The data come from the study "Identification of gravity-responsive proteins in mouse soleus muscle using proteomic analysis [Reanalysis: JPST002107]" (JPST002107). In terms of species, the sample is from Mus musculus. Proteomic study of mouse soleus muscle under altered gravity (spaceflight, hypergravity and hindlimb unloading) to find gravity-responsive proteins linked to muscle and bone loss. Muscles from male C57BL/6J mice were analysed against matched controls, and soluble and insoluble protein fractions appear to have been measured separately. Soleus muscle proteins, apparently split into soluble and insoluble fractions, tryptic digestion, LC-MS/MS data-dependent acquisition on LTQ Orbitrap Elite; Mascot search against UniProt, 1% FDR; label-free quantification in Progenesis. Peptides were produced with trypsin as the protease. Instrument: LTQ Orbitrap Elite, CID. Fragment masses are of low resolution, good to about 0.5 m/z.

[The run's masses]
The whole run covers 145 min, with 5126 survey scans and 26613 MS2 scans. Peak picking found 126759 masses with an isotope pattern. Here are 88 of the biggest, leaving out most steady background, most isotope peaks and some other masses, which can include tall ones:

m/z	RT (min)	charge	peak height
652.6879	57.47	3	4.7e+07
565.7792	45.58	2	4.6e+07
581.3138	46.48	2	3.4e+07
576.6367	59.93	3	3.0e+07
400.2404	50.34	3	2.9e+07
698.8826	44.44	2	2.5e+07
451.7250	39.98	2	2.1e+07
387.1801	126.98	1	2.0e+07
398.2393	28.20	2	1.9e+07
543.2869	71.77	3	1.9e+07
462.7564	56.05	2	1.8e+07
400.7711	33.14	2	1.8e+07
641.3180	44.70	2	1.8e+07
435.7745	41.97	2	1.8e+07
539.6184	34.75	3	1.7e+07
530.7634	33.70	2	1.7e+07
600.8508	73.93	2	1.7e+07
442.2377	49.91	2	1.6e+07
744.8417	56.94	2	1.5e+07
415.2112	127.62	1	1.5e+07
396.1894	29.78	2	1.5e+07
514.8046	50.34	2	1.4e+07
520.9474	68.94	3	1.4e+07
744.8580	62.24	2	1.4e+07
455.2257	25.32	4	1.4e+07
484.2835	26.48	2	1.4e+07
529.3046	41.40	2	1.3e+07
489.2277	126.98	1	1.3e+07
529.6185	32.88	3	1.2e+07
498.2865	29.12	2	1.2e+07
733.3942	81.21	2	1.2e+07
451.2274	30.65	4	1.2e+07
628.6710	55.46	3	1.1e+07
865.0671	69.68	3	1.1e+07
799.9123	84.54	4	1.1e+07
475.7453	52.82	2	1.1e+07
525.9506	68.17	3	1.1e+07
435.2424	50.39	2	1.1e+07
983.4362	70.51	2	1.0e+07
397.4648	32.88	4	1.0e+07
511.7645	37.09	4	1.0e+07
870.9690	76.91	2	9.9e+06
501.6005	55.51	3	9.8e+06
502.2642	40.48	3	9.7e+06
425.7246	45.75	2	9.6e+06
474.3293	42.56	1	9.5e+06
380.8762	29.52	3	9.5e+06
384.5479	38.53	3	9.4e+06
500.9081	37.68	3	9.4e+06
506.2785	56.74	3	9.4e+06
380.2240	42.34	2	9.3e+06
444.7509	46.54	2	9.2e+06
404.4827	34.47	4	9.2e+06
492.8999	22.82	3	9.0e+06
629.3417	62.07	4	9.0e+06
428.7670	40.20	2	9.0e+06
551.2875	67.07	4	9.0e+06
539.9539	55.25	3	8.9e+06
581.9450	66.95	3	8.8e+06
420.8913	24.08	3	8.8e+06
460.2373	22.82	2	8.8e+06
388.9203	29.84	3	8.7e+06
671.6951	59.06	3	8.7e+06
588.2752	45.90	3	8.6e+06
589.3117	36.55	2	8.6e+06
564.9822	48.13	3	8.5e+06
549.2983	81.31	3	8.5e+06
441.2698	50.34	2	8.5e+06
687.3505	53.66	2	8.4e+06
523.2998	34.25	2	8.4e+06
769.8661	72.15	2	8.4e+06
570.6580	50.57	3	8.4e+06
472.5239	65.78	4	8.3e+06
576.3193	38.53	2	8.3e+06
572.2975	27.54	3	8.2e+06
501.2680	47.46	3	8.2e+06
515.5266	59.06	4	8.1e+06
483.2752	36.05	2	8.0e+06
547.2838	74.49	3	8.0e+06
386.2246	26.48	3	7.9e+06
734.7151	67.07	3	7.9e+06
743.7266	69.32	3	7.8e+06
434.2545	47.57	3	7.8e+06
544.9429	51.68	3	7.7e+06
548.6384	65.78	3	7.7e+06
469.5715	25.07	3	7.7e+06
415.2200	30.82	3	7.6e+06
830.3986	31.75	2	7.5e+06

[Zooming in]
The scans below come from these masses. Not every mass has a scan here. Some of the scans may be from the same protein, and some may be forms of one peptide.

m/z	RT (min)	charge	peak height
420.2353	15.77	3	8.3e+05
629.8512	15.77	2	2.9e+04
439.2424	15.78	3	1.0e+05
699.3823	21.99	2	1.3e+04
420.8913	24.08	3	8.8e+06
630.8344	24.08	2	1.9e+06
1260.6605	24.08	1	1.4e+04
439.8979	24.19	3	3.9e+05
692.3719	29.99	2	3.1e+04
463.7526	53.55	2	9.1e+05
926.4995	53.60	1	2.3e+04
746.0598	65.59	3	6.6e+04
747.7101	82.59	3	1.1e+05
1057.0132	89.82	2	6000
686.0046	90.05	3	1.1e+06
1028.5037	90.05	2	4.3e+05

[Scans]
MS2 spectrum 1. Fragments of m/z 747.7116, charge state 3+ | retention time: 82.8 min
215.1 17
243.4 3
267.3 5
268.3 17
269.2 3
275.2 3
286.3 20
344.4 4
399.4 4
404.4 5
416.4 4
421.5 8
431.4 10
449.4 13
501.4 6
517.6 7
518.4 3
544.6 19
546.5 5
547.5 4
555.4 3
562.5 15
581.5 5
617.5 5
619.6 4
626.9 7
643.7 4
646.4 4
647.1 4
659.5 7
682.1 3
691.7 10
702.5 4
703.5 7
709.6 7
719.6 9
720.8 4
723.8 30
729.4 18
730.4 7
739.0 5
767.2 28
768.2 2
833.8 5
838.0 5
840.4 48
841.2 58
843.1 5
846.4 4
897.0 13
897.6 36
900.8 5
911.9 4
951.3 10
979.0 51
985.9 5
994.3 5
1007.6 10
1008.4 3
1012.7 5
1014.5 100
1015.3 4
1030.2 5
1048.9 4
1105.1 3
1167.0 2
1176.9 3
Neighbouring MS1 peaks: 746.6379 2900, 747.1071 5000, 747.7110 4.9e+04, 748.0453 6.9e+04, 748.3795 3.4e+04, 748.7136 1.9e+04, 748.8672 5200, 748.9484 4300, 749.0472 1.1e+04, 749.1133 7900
Peptide matches:
#1 TLAYLFSGAAAAAEAESGGGGGK[Carbamidomethyl]K (speculative)
#2 TLAYLFSGAAAAAEAE[Carbamidomethyl]SGGGGGKK (speculative)
#3 TLAYLFSGAAAAAE[Carbamidomethyl]AESGGGGGKK (speculative)
The fragments leave the site open.
Protein: Myosin-1 (Myh1, Q5SX40), if the peptide is right
Interpreted peaks for the leading candidate: 215.1 = b2 | 268.3 = b3-H2O | 286.3 = b3 | 431.4 = b4-H2O | 449.4 = b4 | 562.5 = b5 | 617.5 = y7 | 659.5 = y15++ | 691.7 = b6-H2O | 709.6 = b6 | 723.8 = y17++ | 767.2 = y18++ | 840.4 = y19++ | 897.0 = y20++ | 1014.5 = y22++

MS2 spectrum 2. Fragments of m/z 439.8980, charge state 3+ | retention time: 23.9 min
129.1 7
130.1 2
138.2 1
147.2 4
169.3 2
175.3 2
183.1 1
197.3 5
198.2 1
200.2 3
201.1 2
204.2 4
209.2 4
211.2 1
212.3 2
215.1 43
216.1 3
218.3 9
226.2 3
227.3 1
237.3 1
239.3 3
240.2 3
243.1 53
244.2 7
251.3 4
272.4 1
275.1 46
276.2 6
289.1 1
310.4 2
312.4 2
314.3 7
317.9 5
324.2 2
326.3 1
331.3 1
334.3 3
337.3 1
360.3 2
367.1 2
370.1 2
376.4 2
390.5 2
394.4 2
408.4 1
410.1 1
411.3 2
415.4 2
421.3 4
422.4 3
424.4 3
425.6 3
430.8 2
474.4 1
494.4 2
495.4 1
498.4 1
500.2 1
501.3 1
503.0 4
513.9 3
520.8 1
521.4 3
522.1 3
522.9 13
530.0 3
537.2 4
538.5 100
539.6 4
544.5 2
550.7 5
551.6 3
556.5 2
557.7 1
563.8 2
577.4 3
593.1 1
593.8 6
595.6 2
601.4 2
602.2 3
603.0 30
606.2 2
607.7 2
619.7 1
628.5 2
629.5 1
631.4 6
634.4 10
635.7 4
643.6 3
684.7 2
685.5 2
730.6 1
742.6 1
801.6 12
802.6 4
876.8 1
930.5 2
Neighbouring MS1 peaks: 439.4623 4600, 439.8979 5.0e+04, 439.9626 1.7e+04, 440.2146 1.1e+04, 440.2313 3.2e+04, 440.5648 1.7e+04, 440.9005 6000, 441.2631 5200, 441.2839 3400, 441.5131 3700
Peptide matches: no confident match

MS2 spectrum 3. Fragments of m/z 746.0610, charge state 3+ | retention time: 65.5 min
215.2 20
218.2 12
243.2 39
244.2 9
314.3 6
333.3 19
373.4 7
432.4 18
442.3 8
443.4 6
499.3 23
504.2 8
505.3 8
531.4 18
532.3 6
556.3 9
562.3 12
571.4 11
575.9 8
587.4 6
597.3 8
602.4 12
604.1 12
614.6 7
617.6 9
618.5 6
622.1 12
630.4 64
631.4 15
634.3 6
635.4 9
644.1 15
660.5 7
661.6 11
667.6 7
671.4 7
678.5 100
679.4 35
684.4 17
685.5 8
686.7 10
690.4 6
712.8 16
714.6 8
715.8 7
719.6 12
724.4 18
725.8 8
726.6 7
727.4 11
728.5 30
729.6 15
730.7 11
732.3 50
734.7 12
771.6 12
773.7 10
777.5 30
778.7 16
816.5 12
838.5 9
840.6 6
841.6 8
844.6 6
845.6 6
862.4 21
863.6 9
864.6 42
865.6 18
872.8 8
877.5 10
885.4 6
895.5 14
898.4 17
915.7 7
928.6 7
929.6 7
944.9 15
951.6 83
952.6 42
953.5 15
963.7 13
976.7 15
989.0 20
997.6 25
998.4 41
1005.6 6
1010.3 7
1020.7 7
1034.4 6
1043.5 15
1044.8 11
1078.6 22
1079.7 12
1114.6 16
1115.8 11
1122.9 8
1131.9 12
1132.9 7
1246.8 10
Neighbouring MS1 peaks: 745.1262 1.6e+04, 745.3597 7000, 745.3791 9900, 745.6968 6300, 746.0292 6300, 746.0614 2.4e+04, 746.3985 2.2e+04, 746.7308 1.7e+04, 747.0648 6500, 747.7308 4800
Peptide matches:
#1 IEAQNKPFDAK[Carbamyl]SSVFVVDAK (good)
Protein: Myosin-1 (Myh1, Q5SX40) (or a close relative)
Interpreted peaks: 215.2 = a2 | 218.2 = y2 | 243.2 = b2 | 314.3 = b3 | 333.3 = y3 | 432.4 = y4 | 442.3 = b4 | 531.4 = y5 | 532.3 = y5 M+1 | 556.3 = b5 | 597.3 = y11++ | 660.5 = y6-H2O | 678.5 = y6 | 679.4 = y6 M+1 | 684.4 = b6 | 685.5 = b6 M+1 | 728.5 = y13++ | 844.6 = b15-H2O++ | 864.6 = y8 | 865.6 = y8 M+1 | 928.6 = b8 | 951.6 = y9 | 997.6 = y18++ | 1010.3 = b18++ | 1043.5 = b9 | 1114.6 = b10 | 1115.8 = b10 M+1

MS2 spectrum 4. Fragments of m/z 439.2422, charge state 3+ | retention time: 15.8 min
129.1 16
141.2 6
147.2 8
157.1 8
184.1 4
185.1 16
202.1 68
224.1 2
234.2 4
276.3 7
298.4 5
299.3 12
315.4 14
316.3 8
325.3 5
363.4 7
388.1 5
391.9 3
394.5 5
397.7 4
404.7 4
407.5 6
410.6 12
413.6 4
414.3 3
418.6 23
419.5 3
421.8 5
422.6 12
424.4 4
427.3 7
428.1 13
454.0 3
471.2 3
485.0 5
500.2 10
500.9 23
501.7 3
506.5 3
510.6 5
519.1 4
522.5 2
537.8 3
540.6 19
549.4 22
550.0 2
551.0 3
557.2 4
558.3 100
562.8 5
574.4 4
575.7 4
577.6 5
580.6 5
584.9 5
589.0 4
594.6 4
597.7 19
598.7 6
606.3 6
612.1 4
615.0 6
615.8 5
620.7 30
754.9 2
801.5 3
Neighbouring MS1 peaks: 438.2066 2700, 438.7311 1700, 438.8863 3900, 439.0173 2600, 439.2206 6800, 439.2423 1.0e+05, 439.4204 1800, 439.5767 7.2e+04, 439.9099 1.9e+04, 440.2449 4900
Peptide matches:
#1 SNNFQKPK[Carbamidomethyl]PAK (tentative)
#2 SNNFQK[Carbamidomethyl]PKPAK (speculative)
The fragments leave the site open.
Protein: Myosin-1 (Myh1, Q5SX40) (or a close relative), if the peptide is right
Interpreted peaks for the leading candidate: 129.1 = y1-H2O | 147.2 = y1 | 185.1 = b2-NH3 | 202.1 = b2 | 299.3 = y5++ or b3-NH3 | 315.4 = y3 | 363.4 = y6++ | 410.6 = y10+++ | 500.2 = y4 | 500.9 = y8++ | 558.3 = y9++ | 597.7 = y5 | 598.7 = y5 M+1 | 615.0 = y10++

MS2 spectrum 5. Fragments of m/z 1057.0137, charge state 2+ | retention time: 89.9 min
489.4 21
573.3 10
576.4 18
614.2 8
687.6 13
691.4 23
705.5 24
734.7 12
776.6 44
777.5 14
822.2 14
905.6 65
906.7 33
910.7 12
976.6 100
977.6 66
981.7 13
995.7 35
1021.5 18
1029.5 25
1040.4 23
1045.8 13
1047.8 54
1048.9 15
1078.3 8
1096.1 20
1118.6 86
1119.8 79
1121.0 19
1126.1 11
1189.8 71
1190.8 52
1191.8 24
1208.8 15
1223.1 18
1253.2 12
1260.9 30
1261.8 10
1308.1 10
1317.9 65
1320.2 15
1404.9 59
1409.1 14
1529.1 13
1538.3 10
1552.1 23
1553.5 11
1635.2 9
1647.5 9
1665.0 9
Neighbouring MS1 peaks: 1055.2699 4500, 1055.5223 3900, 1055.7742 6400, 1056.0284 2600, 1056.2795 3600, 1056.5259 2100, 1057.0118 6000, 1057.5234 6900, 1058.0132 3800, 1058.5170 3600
Peptide matches: none found

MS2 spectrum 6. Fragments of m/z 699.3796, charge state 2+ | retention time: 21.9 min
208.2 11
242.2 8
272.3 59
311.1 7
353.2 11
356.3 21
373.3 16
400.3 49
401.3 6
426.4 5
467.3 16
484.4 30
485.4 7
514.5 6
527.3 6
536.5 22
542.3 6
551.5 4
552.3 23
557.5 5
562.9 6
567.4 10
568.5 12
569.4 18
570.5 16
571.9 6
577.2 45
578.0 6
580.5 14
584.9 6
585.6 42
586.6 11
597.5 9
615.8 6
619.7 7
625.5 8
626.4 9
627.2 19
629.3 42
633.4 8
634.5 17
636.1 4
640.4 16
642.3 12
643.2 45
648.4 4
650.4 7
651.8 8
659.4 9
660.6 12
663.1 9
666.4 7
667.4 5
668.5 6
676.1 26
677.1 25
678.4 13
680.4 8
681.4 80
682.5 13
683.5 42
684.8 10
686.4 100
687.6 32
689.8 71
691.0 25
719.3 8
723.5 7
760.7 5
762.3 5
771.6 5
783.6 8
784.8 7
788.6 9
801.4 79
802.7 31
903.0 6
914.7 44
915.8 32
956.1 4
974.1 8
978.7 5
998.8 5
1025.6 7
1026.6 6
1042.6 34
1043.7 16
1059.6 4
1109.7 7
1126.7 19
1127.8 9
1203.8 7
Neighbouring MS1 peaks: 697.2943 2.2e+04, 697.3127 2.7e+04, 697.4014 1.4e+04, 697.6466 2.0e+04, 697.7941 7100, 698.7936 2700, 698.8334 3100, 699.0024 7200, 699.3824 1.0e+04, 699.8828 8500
Peptide matches:
#1 INQQLDTK[Carbamidomethyl]QPR (fair)
Protein: Myosin-1 (Myh1, Q5SX40) (or a close relative), if the peptide is right
Interpreted peaks: 272.3 = y2 | 356.3 = b3 | 400.3 = y3 | 467.3 = b4-NH3 | 484.4 = b4 | 485.4 = b4 M+1 | 567.4 = y4-H2O | 568.5 = y4-NH3 | 580.5 = b5-NH3 | 597.5 = b5 | 643.2 = y10++ | 668.5 = y5-H2O | 686.4 = y5 | 687.6 = y5 M+1 | 801.4 = y6 | 914.7 = y7 | 915.8 = y7 M+1 | 998.8 = b8 | 1025.6 = y8-NH3 | 1042.6 = y8 | 1043.7 = y8 M+1 | 1109.7 = b9-NH3 | 1126.7 = b9 | 1127.8 = b9 M+1

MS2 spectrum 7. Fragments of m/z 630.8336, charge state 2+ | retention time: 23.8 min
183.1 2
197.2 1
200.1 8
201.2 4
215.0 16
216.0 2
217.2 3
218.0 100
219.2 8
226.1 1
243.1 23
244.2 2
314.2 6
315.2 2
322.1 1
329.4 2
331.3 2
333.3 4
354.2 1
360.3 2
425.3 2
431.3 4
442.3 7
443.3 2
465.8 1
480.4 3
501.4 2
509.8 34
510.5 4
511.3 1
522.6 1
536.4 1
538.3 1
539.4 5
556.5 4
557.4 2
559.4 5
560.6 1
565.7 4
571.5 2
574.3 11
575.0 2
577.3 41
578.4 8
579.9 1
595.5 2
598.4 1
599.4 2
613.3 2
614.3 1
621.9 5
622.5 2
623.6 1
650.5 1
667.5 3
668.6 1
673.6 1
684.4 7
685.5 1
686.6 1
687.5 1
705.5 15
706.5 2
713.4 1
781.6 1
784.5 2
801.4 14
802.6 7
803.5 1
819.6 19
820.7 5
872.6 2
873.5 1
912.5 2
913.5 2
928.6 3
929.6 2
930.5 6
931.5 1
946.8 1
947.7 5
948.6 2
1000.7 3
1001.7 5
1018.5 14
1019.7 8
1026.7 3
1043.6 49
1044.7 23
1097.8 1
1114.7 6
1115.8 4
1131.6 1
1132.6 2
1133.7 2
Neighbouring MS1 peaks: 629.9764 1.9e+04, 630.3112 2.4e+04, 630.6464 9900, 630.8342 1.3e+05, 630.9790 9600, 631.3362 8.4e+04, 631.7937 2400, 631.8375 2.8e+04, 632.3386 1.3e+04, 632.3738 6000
Compared with scan 3, this peptide measures about 975.51 Da lighter. Shared peaks include scan 3's b4, b5, b6, b8, b9, b10, y2 and y3. Moved by the same mass, divided by the ion's charge: that scan's y18++ to 509.8 (y9++ here).
Peptide matches:
#1 IEAQNKPFDAK (firm)
Protein: Myosin-1 (Myh1, Q5SX40) (or a close relative)
Interpreted peaks: 200.1 = y2-H2O | 215.0 = a2 | 218.0 = y2 | 243.1 = b2 | 314.2 = b3 | 333.3 = y3 | 442.3 = b4 | 443.3 = b4 M+1 | 480.4 = y4 | 509.8 = y9++ | 539.4 = b5-NH3 | 556.5 = b5 | 559.4 = y5-H2O | 560.6 = y5-H2O M+1 | 574.3 = y10++ | 577.3 = y5 | 578.4 = y5 M+1 | 621.9 = prec-H2O++ | 667.5 = b6-NH3 | 668.6 = b6-NH3 M+1 | 684.4 = b6 | 685.5 = b6 M+1 | 705.5 = y6 | 706.5 = y6 M+1 | 801.4 = y7-H2O | 819.6 = y7 | 820.7 = y7 M+1 | 928.6 = b8 | 929.6 = b8 M+1 | 930.5 = y8-NH3 | 931.5 = y8-NH3 M+1 | 947.7 = y8 | 948.6 = y8 M+1 | 1000.7 = y9-H2O | 1018.5 = y9 | 1019.7 = y9 M+1 | 1043.6 = b9 | 1044.7 = b9 M+1 | 1114.7 = b10 | 1115.8 = b10 M+1

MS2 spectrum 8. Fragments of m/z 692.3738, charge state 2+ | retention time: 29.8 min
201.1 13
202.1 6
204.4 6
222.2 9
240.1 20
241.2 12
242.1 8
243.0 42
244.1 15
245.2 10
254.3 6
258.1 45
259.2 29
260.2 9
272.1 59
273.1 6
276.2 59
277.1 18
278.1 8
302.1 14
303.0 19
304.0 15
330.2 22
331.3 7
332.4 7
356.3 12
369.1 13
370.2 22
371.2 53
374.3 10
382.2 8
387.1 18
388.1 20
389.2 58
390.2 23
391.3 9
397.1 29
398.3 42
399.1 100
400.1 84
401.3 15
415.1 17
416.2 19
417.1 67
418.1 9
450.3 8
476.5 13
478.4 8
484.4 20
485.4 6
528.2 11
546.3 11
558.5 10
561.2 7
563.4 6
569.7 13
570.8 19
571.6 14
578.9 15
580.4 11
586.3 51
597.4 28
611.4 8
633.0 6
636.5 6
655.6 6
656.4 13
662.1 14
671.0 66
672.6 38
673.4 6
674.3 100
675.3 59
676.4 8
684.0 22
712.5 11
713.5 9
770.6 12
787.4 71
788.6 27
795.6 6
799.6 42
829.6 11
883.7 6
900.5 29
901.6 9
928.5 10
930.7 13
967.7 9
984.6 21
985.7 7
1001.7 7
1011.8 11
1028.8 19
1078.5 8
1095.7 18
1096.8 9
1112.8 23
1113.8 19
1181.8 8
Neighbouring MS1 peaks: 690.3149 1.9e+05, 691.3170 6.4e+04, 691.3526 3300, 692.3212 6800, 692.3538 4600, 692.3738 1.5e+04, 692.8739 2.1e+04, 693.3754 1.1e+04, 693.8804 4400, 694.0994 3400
Peptide matches:
#1 INQQLDTK[Carbamyl]QPR (good)
Protein: Myosin-1 (Myh1, Q5SX40) (or a close relative)
Interpreted peaks: 254.3 = y2-H2O | 272.1 = y2 | 356.3 = b3 | 382.2 = y3-H2O | 484.4 = b4 | 485.4 = b4 M+1 | 578.9 = y9++ | 597.4 = b5 | 672.6 = y5 | 712.5 = b6 | 787.4 = y6 | 788.6 = y6 M+1 | 795.6 = b7-H2O | 900.5 = y7 | 901.6 = y7 M+1 | 984.6 = b8 | 985.7 = b8 M+1 | 1112.8 = b9 | 1113.8 = b9 M+1

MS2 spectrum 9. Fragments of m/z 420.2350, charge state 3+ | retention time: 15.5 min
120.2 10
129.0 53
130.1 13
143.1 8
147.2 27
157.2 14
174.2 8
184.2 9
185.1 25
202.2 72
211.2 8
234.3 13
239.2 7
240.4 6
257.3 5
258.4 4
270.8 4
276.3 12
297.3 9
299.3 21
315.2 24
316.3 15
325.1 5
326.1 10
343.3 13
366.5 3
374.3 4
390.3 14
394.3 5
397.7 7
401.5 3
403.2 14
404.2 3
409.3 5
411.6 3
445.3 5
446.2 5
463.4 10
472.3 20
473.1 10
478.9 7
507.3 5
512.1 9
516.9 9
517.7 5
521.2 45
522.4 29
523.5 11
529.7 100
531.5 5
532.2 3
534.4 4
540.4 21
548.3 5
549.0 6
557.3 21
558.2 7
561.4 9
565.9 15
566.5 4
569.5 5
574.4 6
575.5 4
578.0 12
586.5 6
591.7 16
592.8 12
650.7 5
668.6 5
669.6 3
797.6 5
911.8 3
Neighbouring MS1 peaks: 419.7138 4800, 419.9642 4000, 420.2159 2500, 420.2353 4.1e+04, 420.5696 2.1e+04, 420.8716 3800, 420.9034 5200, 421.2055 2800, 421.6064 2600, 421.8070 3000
Peptide matches:
#1 SNNFQKPKPAK (firm)
Protein: Myosin-1 (Myh1, Q5SX40) (or a close relative)
Interpreted peaks: 120.2 = F immonium | 129.0 = y1-H2O | 147.2 = y1 | 174.2 = a2 | 184.2 = b2-H2O | 185.1 = b2-NH3 | 202.2 = b2 | 270.8 = y5++ | 297.3 = y3-H2O | 315.2 = y3 | 445.3 = b4-H2O | 472.3 = y8++ | 521.2 = b9++ | 529.7 = y9++ | 540.4 = y5 | 557.3 = b10++ | 586.5 = y10++ | 668.6 = y6

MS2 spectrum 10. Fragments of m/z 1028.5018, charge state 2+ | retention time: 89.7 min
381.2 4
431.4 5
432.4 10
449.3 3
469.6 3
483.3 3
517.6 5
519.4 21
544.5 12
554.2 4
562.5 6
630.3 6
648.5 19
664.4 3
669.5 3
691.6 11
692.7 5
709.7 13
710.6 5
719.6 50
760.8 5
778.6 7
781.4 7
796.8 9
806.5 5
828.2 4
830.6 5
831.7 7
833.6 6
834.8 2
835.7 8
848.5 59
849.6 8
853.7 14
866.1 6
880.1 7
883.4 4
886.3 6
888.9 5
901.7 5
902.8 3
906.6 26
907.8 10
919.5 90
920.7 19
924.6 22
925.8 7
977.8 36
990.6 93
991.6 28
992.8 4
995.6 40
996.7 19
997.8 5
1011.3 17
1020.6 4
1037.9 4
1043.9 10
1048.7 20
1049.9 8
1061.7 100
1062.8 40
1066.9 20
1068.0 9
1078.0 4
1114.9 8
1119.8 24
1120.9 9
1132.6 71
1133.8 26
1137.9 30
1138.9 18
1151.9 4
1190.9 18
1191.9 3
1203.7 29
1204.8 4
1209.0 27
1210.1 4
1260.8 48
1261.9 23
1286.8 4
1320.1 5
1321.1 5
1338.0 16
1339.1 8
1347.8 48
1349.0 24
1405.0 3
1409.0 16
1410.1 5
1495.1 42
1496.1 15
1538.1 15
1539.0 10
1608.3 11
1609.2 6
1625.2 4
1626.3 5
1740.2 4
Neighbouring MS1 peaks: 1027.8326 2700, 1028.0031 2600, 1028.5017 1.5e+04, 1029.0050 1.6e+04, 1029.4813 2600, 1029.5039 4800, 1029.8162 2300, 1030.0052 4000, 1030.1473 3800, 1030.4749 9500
Peptide matches:
#1 TLAYLFSGAAAAAEAESGGGGGK (firm)
Protein: Myosin-1 (Myh1, Q5SX40)
Interpreted peaks: 431.4 = b4-H2O | 432.4 = y6 | 449.3 = b4 | 519.4 = y7 | 544.5 = b5-H2O | 562.5 = b5 | 648.5 = y8 | 691.6 = b6-H2O | 692.7 = b6-H2O M+1 | 709.7 = b6 | 710.6 = b6 M+1 | 719.6 = y9 | 778.6 = b7-H2O | 796.8 = b7 | 835.7 = b8-H2O | 848.5 = y10 | 849.6 = y10 M+1 | 853.7 = b8 | 886.3 = y20++ | 906.6 = b9-H2O | 919.5 = y11 | 920.7 = y11 M+1 | 924.6 = b9 | 925.8 = b9 M+1 | 977.8 = b10-H2O | 990.6 = y12 | 991.6 = y12 M+1 | 995.6 = b10 | 996.7 = b10 M+1 | 1048.7 = b11-H2O | 1049.9 = b11-H2O M+1 | 1061.7 = y13 | 1062.8 = y13 M+1 | 1119.8 = b12-H2O | 1120.9 = b12-H2O M+1 | 1132.6 = y14 | 1133.8 = y14 M+1 | 1137.9 = b12 | 1138.9 = b12 M+1 | 1203.7 = y15 | 1204.8 = y15 M+1 | 1260.8 = y16 | 1261.9 = y16 M+1 | 1338.0 = b14 | 1339.1 = b14 M+1 | 1347.8 = y17 | 1409.0 = b15 | 1410.1 = b15 M+1 | 1495.1 = y18 | 1496.1 = y18 M+1

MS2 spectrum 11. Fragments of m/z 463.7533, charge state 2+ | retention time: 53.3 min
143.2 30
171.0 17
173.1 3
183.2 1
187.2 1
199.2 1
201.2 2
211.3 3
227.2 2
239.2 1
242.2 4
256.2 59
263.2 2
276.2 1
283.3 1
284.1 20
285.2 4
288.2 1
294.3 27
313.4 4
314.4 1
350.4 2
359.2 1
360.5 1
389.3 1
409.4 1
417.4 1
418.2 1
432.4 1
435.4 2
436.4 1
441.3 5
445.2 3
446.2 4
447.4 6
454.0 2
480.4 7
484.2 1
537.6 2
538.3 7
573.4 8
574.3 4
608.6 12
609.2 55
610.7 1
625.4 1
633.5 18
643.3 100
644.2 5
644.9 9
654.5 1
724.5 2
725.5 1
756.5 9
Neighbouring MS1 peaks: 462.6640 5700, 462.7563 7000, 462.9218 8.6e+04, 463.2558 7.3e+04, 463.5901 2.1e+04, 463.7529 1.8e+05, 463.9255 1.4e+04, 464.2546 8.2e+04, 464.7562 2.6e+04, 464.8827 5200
Peptide matches:
#1 [Carbamidomethyl]-ILYADFK (good)
Protein: Myosin-1 (Myh1, Q5SX40) (or a close relative)
Interpreted peaks: 143.2 = a1 | 171.0 = b1 | 256.2 = a2 | 284.1 = b2 | 294.3 = y2 | 447.4 = b3 | 480.4 = y4 | 633.5 = b5 | 643.3 = y5 | 644.2 = y5 M+1 | 756.5 = y6

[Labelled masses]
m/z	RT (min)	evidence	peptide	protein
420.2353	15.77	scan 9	SNNFQKPKPAK	Myh1 (or a close relative)
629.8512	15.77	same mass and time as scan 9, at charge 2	SNNFQKPKPAK	Myh1 (or a close relative)
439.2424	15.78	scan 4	SNNFQKPK[Carbamidomethyl]PAK (uncertain)	Myh1 (or a close relative), if the peptide is right
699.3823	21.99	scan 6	INQQLDTK[Carbamidomethyl]QPR (uncertain)	Myh1 (or a close relative), if the peptide is right
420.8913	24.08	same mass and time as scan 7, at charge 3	IEAQNKPFDAK	Myh1 (or a close relative)
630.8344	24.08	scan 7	IEAQNKPFDAK	Myh1 (or a close relative)
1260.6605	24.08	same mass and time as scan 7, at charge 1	IEAQNKPFDAK	Myh1 (or a close relative)
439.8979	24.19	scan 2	not assigned	-
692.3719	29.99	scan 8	INQQLDTK[Carbamyl]QPR	Myh1 (or a close relative)
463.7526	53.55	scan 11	[Carbamidomethyl]-ILYADFK	Myh1 (or a close relative)
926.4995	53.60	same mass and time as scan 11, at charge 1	[Carbamidomethyl]-ILYADFK	Myh1 (or a close relative)
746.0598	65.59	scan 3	IEAQNKPFDAK[Carbamyl]SSVFVVDAK	Myh1 (or a close relative)
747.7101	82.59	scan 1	TLAYLFSGAAAAAEAESGGGGGK[Carbamidomethyl]K (only a guess)	Myh1, if the peptide is right
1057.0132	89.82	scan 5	not assigned	-
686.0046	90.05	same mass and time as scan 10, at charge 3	TLAYLFSGAAAAAEAESGGGGGK	Myh1
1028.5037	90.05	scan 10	TLAYLFSGAAAAAEAESGGGGGK	Myh1

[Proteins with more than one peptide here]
- Scans 3, 7, 8, 9, 10 and 11: 6 peptides of Myosin-1 (Myh1, Q5SX40). These scans cover residues 25-44, 446-456, 563-573, 619-641 and 720-726 of its 1942 residues. 5 of the peptides could also come from a close relative. Scans 1, 4 and 6 may belong here too.